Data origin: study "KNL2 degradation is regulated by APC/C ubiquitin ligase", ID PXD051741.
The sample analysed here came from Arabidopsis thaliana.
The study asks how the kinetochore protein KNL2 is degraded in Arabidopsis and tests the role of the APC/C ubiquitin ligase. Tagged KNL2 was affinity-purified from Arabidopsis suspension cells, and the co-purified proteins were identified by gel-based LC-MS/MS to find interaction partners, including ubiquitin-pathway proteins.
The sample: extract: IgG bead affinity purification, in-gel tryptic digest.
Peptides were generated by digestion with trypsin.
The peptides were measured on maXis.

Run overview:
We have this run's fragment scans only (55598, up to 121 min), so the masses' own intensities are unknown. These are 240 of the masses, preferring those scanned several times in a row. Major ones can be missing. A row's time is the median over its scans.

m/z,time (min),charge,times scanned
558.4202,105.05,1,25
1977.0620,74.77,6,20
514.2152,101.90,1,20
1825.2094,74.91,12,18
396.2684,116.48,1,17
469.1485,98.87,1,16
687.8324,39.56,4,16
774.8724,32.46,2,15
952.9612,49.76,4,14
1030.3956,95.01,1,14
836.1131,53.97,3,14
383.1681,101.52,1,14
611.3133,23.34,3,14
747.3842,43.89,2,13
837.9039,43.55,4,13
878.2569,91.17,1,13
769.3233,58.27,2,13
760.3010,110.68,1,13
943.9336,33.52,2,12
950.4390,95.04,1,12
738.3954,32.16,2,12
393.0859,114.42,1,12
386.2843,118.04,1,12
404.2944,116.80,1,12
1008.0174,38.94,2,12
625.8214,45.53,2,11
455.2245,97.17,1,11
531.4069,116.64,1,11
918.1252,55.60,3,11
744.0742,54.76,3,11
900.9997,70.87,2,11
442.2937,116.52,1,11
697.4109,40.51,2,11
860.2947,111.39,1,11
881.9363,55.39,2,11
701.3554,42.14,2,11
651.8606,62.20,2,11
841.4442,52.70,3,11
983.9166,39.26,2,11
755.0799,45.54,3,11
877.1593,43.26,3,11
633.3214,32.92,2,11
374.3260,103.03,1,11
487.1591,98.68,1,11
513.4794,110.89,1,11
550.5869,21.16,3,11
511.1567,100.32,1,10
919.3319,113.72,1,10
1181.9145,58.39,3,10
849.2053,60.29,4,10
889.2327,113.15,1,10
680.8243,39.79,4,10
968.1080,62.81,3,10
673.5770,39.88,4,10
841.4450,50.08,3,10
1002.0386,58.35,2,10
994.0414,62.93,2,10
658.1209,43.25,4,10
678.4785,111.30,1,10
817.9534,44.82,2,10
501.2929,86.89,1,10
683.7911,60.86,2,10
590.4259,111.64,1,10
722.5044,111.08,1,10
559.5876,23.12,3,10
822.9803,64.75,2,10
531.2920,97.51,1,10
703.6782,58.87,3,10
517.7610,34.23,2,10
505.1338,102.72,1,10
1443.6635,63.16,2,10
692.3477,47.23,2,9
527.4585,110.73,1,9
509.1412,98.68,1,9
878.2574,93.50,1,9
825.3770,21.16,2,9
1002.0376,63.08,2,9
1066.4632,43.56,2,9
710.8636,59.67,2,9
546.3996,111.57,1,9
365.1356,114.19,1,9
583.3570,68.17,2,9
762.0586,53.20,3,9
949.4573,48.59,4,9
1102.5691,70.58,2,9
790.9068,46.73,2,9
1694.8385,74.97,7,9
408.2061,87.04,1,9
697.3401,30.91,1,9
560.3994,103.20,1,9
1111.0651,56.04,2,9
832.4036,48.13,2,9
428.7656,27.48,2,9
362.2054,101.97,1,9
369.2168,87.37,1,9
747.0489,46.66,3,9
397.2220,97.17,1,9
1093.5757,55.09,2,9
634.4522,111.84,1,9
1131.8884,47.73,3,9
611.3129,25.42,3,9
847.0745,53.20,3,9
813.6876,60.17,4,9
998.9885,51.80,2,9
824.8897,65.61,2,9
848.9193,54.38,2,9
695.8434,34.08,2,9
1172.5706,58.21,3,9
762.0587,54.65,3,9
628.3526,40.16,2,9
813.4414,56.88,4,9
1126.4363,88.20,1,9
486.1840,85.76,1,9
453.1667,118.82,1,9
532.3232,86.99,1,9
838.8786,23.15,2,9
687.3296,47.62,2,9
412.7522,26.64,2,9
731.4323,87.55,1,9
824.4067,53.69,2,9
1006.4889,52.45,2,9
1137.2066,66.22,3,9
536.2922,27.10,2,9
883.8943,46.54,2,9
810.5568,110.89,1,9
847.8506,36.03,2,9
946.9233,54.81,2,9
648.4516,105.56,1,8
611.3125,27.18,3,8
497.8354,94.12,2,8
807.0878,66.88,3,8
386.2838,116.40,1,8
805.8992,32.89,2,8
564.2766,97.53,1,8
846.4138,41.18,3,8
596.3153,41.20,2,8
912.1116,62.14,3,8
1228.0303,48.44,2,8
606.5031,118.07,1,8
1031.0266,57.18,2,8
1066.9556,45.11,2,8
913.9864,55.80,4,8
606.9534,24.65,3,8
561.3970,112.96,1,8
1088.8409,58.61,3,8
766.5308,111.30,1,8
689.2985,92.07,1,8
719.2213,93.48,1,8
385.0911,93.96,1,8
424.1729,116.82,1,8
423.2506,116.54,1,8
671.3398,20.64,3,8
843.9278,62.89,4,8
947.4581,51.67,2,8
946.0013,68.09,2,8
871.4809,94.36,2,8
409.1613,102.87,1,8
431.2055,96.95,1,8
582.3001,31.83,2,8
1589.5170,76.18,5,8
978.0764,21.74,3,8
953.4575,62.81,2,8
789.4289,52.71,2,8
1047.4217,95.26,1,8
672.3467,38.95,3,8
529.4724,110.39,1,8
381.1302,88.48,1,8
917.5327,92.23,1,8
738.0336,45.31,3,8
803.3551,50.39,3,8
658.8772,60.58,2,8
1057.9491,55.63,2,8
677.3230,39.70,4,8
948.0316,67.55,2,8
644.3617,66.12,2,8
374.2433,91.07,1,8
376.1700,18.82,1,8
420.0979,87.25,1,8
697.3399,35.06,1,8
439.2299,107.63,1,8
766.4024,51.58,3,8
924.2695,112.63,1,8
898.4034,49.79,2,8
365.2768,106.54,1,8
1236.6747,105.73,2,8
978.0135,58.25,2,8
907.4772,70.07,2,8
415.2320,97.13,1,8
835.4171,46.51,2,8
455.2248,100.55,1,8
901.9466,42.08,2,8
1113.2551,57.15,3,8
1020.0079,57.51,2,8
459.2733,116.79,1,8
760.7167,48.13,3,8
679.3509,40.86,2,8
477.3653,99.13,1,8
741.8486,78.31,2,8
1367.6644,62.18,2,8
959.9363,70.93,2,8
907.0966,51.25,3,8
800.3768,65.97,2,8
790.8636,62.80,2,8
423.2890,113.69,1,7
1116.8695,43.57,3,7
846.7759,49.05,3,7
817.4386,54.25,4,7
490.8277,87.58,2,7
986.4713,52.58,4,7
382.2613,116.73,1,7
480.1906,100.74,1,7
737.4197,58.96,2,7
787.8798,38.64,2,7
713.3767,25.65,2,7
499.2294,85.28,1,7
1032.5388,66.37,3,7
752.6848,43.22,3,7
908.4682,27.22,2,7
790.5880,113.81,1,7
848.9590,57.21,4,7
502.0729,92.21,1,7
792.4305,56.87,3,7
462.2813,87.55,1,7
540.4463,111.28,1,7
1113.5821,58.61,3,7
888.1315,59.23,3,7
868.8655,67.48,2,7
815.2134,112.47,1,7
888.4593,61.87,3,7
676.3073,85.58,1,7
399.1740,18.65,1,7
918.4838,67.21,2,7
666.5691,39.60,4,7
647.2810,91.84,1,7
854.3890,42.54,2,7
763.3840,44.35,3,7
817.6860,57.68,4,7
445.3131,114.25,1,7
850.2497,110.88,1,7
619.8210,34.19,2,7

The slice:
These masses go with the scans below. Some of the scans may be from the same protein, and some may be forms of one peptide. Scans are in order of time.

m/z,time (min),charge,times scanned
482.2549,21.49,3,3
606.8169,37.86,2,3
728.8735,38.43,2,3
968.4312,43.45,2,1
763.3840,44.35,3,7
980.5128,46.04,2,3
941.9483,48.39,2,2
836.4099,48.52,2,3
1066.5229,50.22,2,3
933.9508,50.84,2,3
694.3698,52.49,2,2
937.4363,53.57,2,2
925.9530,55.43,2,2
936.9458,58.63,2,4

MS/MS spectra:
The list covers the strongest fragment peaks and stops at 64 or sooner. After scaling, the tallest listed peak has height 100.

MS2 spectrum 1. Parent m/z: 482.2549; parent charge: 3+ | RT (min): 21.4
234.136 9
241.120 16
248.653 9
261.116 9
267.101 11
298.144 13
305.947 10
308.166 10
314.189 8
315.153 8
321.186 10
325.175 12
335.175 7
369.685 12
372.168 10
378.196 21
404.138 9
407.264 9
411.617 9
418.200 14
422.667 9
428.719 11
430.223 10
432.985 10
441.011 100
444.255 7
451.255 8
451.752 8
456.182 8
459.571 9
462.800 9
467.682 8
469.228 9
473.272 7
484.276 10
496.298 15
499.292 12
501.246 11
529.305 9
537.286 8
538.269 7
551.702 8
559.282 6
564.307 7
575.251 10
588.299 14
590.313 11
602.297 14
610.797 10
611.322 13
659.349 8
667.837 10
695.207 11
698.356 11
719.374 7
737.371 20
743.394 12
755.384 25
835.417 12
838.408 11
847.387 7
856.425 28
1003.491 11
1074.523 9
Putative peptide: KEIAFTGSDHAIR
Probability: 0.99
Ion assignments:
241.120,b2-17
248.653,y4^2
369.685,y7-17^2
378.196,y7^2
428.719,y8^2
496.298,y4
611.322,y5
698.356,y6
737.371,y7-18
755.384,y7
838.408,y8-18
856.425,y8
1003.491,y9
1074.523,y10

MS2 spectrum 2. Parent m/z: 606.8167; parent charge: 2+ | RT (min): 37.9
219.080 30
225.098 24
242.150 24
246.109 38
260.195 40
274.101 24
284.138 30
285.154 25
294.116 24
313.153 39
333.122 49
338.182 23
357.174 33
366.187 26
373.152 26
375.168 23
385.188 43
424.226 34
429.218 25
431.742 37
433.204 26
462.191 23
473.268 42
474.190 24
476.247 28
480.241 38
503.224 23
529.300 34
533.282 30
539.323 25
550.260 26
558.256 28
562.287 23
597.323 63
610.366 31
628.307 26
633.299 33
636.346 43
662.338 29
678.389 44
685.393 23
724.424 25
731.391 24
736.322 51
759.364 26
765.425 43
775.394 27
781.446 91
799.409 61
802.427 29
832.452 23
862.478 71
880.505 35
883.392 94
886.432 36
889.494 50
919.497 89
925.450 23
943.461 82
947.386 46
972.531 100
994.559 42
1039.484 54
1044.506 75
Putative peptide: M[Oxidation]ANVAISSYLK
Probability: 0.99
Ion assignments:
219.080,b2
260.195,y2
333.122,b3
503.224,b5
597.323,y5
781.446,y7
880.505,y8
994.559,y9

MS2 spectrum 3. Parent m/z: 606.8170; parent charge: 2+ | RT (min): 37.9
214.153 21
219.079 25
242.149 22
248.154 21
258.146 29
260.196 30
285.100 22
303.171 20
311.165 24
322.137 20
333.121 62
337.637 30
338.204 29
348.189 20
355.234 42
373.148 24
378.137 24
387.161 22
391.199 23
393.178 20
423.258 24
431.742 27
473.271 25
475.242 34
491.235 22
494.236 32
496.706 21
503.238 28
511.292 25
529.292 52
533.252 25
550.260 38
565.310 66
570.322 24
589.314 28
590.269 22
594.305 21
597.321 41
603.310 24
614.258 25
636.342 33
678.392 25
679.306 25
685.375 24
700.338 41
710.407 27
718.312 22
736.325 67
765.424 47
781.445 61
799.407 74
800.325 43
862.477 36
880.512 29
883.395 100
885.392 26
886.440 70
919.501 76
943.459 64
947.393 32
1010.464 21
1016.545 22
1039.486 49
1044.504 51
Same precursor as scan 2 and at about the same time. Shared peaks include scan 2's b2, b3, y2, y5, y7 and y8.
Putative peptide: M[Oxidation]ANVAISSYLK
Probability: 0.90
Ion assignments:
219.079,b2
260.196,y2
333.121,b3
423.258,y3
597.321,y5
710.407,y6
781.445,y7
880.512,y8

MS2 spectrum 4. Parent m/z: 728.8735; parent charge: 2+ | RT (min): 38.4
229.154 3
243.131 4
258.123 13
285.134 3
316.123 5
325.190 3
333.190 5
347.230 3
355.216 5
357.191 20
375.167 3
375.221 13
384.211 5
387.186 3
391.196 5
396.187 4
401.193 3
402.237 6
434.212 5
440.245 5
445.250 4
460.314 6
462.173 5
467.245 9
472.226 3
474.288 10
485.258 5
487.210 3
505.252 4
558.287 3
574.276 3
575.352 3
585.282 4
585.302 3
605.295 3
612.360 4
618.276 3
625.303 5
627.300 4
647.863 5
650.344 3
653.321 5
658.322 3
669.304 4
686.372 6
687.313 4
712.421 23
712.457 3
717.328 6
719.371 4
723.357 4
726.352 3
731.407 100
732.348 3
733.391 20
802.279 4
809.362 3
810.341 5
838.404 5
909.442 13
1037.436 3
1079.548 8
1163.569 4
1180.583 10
Putative peptide: LYTGIANASEVYR
Probability: 0.85
Ion assignments:
653.321,y5
733.391,b7
838.404,y7
909.442,y8
1079.548,y10
1163.569,y11-17
1180.583,y11

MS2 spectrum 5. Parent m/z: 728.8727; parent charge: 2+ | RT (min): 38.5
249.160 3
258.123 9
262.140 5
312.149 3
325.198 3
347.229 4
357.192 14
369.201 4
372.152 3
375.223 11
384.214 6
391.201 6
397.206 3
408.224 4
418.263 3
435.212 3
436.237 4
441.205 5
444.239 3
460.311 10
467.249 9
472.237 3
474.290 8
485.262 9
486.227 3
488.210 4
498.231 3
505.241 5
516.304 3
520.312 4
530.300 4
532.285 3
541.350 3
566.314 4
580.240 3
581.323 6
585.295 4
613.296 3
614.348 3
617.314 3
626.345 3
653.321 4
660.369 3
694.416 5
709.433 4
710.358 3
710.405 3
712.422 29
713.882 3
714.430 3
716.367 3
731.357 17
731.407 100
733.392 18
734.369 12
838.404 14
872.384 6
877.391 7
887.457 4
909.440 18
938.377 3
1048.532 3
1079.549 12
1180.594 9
The same precursor as scan 4 and at about the same time. The peaks in common include that scan's b7, y5, y7, y8, y10 and y11.
Putative peptide: LYTGIANASEVYR
Probability: 0.99
Ion assignments:
249.160,a2
530.300,b5-18
653.321,y5
716.367,b7-17
733.392,b7
838.404,y7
909.440,y8
1079.549,y10
1180.594,y11

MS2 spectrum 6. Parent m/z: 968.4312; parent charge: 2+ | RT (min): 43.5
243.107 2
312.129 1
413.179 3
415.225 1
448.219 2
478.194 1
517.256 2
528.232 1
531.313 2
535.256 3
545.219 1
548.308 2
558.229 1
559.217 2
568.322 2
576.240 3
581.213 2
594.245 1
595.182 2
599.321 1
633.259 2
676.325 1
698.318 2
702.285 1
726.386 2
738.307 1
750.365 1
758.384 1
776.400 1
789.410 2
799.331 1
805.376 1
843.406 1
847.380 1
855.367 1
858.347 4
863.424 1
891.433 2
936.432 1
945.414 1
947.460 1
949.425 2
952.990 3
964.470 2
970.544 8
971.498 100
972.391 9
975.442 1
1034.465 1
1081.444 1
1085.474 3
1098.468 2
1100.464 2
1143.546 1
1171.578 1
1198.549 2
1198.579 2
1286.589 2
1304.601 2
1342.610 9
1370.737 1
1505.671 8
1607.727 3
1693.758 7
Putative peptide: NQSTYGSLLNC[Carbamidomethyl]YC[Carbamidomethyl]VEK
Probability: 0.99
Ion assignments:
243.107,b2
312.129,b3-18
413.179,b4-18
535.256,y4
576.240,b5-18
594.245,b5
633.259,b6-18
698.318,y5
738.307,b7
847.380,y14^2
858.347,y6
964.470,b9
972.391,y7
1085.474,y8
1198.549,y9
1342.610,y11
1505.671,y12
1693.758,y14

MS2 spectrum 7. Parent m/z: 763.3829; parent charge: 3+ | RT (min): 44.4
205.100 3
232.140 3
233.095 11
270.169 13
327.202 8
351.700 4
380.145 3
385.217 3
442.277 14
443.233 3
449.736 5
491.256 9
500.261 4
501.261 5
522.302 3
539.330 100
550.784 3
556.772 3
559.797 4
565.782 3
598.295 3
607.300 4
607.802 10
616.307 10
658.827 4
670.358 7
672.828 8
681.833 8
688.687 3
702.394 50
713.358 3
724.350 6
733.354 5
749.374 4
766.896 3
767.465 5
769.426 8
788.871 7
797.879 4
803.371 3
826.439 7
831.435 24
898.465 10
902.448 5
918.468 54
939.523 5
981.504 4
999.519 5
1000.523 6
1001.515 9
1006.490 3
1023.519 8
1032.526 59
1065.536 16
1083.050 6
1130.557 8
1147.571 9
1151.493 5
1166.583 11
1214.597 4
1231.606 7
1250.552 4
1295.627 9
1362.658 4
Putative peptide: RLEEQGILVDEEQEC[Carbamidomethyl]LLSK
Probability: 0.90
Ion assignments:
713.358,b6
749.374,y6
826.439,b7
939.523,b8
1006.490,y8
1250.552,y10

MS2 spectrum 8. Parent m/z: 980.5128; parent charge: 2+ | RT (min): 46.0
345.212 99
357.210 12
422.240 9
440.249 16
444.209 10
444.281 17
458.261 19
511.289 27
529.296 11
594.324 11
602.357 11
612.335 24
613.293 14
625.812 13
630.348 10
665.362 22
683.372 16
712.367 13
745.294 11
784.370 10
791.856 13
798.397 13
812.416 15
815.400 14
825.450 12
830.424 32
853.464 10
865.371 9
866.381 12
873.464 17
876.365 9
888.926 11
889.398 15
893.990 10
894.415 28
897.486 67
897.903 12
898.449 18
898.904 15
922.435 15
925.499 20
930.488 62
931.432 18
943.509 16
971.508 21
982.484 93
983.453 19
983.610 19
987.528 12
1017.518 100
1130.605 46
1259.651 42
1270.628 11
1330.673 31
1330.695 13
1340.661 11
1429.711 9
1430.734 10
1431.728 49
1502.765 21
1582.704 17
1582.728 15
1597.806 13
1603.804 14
Putative peptide: ATLATATAEISGEAAASVPTK
Probability: 0.99
Ion assignments:
345.212,y3
357.210,b4
440.249,b5-18
444.281,y4
458.261,b5
511.289,b6-18
529.296,b6
602.357,y6
612.335,b7-18
630.348,b7
683.372,b8-18
812.416,b9-18
830.424,b9
873.464,y9
925.499,b10-18
930.488,y10
943.509,b10
971.508,parent-18^2
1017.518,y11
1130.605,y12
1259.651,y13
1330.695,y14
1340.661,b15-18
1429.711,b16
1431.728,y15
1502.765,y16
1597.806,b18-18
1603.804,y17

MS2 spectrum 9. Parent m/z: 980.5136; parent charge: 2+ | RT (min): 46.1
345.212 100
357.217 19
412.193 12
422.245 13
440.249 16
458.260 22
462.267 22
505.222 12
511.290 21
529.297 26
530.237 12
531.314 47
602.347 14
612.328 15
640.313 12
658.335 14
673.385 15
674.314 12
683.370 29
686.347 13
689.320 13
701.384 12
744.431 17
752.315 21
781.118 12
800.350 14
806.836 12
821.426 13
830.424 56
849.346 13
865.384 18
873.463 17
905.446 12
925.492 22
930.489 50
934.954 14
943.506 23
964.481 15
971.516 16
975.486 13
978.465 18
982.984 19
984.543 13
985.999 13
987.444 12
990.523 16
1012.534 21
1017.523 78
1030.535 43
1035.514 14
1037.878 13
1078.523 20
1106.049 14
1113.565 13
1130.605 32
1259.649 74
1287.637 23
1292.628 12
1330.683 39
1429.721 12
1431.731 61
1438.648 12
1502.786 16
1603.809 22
Same precursor as scan 8 and at about the same time. Shared peaks include scan 8's y10, y11, y12, y13, y14, y15, y16 and y17.
Putative peptide: ATLATATAEISGEAAASVPTK
Probability: 0.99
Ion assignments:
345.212,y3
357.217,b4
440.249,b5-18
458.260,b5
511.290,b6-18
529.297,b6
531.314,y5
602.347,y6
612.328,b7-18
673.385,y7
683.370,b8-18
701.384,b8
744.431,y8
830.424,b9
873.463,y9
925.492,b10-18
930.489,y10
943.506,b10
971.516,parent-18^2
1012.534,b11-18
1017.523,y11
1030.535,b11
1113.565,y12-17
1130.605,y12
1259.649,y13
1287.637,b14
1330.683,y14
1429.721,b16
1431.731,y15
1502.786,y16
1603.809,y17

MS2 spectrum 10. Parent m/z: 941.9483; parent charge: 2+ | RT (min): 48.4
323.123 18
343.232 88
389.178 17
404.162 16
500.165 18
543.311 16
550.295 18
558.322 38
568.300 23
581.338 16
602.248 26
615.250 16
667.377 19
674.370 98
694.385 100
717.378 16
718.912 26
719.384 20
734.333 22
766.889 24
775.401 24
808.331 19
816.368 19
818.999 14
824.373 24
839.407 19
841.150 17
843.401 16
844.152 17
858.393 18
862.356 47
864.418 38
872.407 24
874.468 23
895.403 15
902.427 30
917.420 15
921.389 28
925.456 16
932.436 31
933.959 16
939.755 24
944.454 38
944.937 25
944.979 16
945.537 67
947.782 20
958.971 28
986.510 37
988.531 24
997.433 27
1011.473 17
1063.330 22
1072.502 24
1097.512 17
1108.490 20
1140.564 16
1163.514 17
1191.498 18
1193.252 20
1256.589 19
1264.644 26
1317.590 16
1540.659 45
Putative peptide: M[Oxidation]EETLNQFVM[Oxidation]EGVPVK
Probability: 0.90
Ion assignments:
343.232,y3
602.248,b5-18
775.401,y7
862.356,b7
874.468,y8
1108.490,b9
1540.659,b13

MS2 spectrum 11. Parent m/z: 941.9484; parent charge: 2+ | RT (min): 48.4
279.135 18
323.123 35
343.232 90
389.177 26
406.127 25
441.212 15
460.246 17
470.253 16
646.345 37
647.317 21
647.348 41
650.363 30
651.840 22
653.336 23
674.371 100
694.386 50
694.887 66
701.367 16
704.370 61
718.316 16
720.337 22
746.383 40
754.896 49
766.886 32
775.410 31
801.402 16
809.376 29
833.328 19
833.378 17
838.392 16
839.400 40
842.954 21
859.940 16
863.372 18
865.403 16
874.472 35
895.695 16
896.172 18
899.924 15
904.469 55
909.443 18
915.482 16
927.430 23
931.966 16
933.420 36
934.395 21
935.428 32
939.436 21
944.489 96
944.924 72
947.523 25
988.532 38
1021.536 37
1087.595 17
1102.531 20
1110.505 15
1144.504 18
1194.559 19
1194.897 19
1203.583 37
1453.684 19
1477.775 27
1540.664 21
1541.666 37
The same precursor as scan 10 and at about the same time. Shared peaks include that scan's b13, y3, y7 and y8.
Putative peptide: M[Oxidation]EETLNQFVM[Oxidation]EGVPVK
Probability: 0.90
Ion assignments:
343.232,y3
406.127,b3
775.410,y7
874.472,y8
933.420,parent-17^2
1021.536,y9
1477.775,y13
1540.664,b13
1541.666,b13 iso1

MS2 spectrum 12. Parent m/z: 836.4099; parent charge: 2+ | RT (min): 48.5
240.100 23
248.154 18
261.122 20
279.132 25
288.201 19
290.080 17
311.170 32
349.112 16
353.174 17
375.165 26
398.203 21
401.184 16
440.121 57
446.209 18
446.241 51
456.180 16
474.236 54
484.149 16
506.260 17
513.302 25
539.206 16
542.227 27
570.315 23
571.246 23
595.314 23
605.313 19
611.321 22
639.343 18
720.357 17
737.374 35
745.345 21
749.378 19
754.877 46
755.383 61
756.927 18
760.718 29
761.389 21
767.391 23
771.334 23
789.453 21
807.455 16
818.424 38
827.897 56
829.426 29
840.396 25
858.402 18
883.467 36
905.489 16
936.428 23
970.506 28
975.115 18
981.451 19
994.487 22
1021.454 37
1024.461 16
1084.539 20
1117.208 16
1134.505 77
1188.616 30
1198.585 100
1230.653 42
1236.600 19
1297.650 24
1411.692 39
Putative peptide: YPNVNNSSYLTMLR
Probability: 0.99
Ion assignments:
261.122,b2
288.201,y2
311.170,int(PNV)
375.165,b3
446.241,a4
474.236,b4
571.246,b5-17
754.877,y13^2
755.383,y13^2 iso1
771.334,b7-18
827.897,parent-17^2
883.467,y7
970.506,y8
1084.539,y9
1198.585,y10
1297.650,y11
1411.692,y12

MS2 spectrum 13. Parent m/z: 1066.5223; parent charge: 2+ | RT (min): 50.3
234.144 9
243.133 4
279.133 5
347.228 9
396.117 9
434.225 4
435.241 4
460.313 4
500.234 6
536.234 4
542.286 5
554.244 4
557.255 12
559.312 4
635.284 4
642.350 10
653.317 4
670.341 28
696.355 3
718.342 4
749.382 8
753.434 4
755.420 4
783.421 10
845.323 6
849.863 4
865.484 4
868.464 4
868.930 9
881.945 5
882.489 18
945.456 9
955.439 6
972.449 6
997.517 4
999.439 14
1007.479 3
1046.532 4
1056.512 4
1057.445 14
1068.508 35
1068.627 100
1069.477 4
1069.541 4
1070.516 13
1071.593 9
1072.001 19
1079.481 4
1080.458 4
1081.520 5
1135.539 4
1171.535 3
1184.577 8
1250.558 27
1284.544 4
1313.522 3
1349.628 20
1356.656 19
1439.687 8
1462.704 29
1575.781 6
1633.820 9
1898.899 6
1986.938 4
Against scan 7, this peptide measures about 156.10 Da lighter. Shared peaks include scan 7's y6 and y10. Moved by the same mass: that scan's b6 to 557.255 (b5 here), b7 to 670.341 (b6 here), b8 to 783.421 (b7 here).
Putative peptide: LEEQGILVDEEQEC[Carbamidomethyl]LLSK
Probability: 0.99
Ion assignments:
234.144,y2
243.133,b2
347.228,y3
460.313,y4
500.234,b4
557.255,b5
653.317,b6-17
670.341,b6
749.382,y6
783.421,b7
882.489,b8
945.456,y16^2
997.517,b9
1250.558,y10
1349.628,y11
1462.704,y12
1575.781,y13
1898.899,b16

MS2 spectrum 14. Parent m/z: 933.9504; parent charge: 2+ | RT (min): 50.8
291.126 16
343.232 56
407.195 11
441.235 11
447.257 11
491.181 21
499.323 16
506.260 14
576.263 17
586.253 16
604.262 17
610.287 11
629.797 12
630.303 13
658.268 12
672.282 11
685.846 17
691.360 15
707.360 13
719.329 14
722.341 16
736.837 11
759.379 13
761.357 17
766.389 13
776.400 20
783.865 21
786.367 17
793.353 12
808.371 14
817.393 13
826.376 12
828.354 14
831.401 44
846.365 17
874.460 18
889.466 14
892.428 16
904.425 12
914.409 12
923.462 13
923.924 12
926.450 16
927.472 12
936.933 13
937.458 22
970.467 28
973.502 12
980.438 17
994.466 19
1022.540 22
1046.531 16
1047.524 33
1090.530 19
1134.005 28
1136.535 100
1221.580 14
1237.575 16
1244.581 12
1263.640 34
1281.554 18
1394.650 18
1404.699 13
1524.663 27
Relative to scan 10, this peptide measures about 16.00 Da lighter. Recurring here: that scan's y3 and y8. Moved by the same mass: that scan's b7 to 846.365, b13 to 1524.663.
Putative peptide: MEETLNQFVM[Oxidation]EGVPVK
Probability: 0.90
Ion assignments:
343.232,y3
491.181,b4
499.323,y5
586.253,b5-18
604.262,b5
828.354,b7-18
846.365,b7
874.460,y8
1263.640,y11
1524.663,b13

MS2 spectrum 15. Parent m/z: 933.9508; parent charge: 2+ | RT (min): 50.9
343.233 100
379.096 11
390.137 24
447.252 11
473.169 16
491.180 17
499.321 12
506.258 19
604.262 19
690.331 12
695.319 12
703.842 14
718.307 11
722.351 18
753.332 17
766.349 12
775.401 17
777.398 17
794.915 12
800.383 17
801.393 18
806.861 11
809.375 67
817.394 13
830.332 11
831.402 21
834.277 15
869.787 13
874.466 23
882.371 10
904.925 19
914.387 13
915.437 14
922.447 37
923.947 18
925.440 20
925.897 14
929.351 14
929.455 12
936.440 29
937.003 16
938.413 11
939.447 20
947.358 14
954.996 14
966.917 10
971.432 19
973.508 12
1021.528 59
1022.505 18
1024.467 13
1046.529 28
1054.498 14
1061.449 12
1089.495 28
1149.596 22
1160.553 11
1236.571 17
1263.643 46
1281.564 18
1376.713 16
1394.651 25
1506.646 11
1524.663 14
Same precursor as scan 14 and at about the same time. Recurring here: scan 14's b4, b5, b13, y3, y5, y8 and y11.
Putative peptide: MEETLNQFVM[Oxidation]EGVPVK
Probability: 0.99
Ion assignments:
343.233,y3
390.137,b3
473.169,b4-18
491.180,b4
499.321,y5
604.262,b5
718.307,b6
775.401,y7
874.466,y8
925.440,parent-17^2
1021.528,y9
1149.596,y10
1263.643,y11
1376.713,y12
1506.646,b13-18
1524.663,b13

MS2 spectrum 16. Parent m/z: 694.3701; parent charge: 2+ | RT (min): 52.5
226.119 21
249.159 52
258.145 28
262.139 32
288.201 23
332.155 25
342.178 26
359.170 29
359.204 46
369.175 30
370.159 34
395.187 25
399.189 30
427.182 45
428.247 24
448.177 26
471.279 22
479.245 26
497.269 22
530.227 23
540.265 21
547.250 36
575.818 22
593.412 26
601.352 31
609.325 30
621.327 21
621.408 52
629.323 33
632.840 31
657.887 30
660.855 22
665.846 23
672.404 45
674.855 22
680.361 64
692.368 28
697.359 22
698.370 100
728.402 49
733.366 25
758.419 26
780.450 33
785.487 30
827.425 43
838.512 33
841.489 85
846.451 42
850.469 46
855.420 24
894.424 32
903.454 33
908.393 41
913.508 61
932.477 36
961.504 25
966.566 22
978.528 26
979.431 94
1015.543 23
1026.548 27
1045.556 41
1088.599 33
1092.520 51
Putative peptide: DAFNVLQQLPSR
Probability: 0.90
Ion assignments:
342.178,y3-17
359.204,y3
448.177,b4
530.227,b5-17
547.250,b5
728.402,y6
841.489,y7

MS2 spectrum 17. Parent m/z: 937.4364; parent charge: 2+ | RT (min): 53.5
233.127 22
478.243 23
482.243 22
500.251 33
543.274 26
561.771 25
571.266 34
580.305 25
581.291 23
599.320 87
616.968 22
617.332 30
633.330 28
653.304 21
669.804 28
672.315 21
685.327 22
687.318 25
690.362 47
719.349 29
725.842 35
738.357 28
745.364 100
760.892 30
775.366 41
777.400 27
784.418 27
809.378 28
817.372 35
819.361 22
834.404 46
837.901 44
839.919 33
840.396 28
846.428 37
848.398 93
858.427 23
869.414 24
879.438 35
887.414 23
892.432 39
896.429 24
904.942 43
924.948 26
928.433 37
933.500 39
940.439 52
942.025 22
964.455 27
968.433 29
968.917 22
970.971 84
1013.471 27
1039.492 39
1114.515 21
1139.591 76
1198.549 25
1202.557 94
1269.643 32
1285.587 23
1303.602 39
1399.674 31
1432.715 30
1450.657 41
Putative peptide: GLEAAETYFN[Deamidated]SLDDSIK
Probability: 0.85
Ion assignments:
543.274,a6
571.266,b6
672.315,b7
690.362,y6
777.400,y7
817.372,b8-18
892.432,y8
928.433,parent-18^2
964.455,b9-18
1039.492,y9
1202.557,y10
1285.587,y11-18
1303.602,y11

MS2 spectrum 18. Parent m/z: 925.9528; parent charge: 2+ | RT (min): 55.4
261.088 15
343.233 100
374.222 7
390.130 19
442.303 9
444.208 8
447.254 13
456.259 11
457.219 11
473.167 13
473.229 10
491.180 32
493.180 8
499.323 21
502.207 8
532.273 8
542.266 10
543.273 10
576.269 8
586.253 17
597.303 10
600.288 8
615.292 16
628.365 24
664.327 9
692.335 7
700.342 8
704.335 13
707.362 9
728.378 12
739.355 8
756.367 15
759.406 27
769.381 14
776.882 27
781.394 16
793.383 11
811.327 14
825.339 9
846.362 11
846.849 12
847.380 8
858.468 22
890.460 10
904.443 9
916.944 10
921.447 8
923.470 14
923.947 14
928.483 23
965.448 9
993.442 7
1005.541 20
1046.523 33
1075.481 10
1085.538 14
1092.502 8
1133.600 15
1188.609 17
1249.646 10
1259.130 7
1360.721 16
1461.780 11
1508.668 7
Compared with scan 14, this peptide measures about 16.00 Da lighter. The peaks in common include that scan's b4, b7, y3 and y5. Moved by the same mass: scan 14's b13 to 1508.668, y8 to 858.468.
Putative peptide: MEETLNQFVMEGVPVK
Probability: 0.99
Ion assignments:
261.088,b2
343.233,y3
390.130,b3
442.303,y4
473.167,b4-18
491.180,b4
499.323,y5
586.253,b5-18
628.365,y6
759.406,y7
846.362,b7
858.468,y8
916.944,parent-18^2
993.442,b8
1005.541,y9
1075.481,b9-17
1092.502,b9
1133.600,y10
1360.721,y12
1461.780,y13
1508.668,b13

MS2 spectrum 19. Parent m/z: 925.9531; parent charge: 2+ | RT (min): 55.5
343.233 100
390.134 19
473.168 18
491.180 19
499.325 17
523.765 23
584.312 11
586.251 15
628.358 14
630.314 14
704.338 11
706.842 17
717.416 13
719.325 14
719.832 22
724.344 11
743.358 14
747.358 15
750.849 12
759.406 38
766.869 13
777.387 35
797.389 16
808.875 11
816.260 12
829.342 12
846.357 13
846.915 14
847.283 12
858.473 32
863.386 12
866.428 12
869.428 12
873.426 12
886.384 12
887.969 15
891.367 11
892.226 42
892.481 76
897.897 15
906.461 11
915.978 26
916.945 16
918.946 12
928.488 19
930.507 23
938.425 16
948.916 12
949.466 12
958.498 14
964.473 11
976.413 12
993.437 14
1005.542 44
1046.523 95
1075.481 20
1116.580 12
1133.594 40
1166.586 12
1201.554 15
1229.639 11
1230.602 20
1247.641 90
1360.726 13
Same precursor as scan 18 and at about the same time. The peaks in common include that scan's y3, y5, y6, y7, y8, y9, y10 and y12.
Putative peptide: MEETLNQFVMEGVPVK
Probability: 0.99
Ion assignments:
343.233,y3
390.134,b3
473.168,b4-18
491.180,b4
499.325,y5
586.251,b5-18
628.358,y6
759.406,y7
829.342,b7-17
846.357,b7
858.473,y8
916.945,parent-18^2
976.413,b8-17
993.437,b8
1005.542,y9
1075.481,b9-17
1116.580,y10-17
1133.594,y10
1229.639,y11-18
1230.602,y11-17
1247.641,y11
1360.726,y12

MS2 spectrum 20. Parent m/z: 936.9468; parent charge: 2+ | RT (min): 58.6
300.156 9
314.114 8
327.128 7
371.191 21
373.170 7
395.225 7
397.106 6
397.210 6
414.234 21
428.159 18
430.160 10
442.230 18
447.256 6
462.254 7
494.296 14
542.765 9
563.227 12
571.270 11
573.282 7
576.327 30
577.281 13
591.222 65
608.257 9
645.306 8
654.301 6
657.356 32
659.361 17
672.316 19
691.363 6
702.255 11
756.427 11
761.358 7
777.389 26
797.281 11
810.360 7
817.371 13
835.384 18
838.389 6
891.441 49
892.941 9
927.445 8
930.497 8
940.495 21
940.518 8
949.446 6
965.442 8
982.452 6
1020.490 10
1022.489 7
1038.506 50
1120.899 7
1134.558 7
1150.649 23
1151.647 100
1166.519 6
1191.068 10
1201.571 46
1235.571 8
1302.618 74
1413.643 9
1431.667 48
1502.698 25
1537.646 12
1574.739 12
Against scan 17, this peptide measures about 0.98 Da lighter. The peaks in common include scan 17's b6, b7 and y7. Moved by the same mass: scan 17's y8 to 891.441, y9 to 1038.506, y10 to 1201.571, y11 to 1302.618.
Putative peptide: GLEAAETYFNSLDDSIK
Probability: 0.99
Ion assignments:
300.156,b3
371.191,b4
373.170,int(AAET)
414.234,a5
442.230,b5
462.254,y4
571.270,b6
577.281,y5
654.301,b7-18
672.316,b7
777.389,y7
817.371,b8-18
835.384,b8
891.441,y8
982.452,b9
1020.490,y9-18
1038.506,y9
1201.571,y10
1302.618,y11
1413.643,y12-18
1431.667,y12
1502.698,y13

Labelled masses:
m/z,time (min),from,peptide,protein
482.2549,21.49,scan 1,KEIAFTGSDHAIR,At4g01990
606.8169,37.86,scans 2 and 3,M[Oxidation]ANVAISSYLK,At4g01990
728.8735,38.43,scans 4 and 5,LYTGIANASEVYR,At4g01990
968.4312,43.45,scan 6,NQSTYGSLLNC[Carbamidomethyl]YC[Carbamidomethyl]VEK,At4g01990
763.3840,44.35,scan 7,RLEEQGILVDEEQEC[Carbamidomethyl]LLSK,At4g01990
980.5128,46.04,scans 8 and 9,ATLATATAEISGEAAASVPTK,At4g01990
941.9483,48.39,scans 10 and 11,M[Oxidation]EETLNQFVM[Oxidation]EGVPVK,At4g01990
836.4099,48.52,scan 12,YPNVNNSSYLTMLR,At4g01990
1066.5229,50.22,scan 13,LEEQGILVDEEQEC[Carbamidomethyl]LLSK,At4g01990
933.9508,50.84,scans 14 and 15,MEETLNQFVM[Oxidation]EGVPVK,At4g01990
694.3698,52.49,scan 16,DAFNVLQQLPSR,PCMP-A2
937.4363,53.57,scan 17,GLEAAETYFN[Deamidated]SLDDSIK,At4g01990
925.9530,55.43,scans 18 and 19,MEETLNQFVMEGVPVK,At4g01990
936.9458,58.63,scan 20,GLEAAETYFNSLDDSIK,At4g01990

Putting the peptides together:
- Scans 1, 2, 3, 4, 5, 6, 7, 8, 9, 10, 11, 12, 13, 14, 15, 17, 18, 19 and 20: 10 peptides of Pentatricopeptide repeat-containing protein At4g01990, mitochondrial (At4g01990, Q93WC5). These scans cover residues 14-34, 56-71, 101-113, 122-154, 290-302, 311-324, 353-363 and 481-499 of its 502 residues.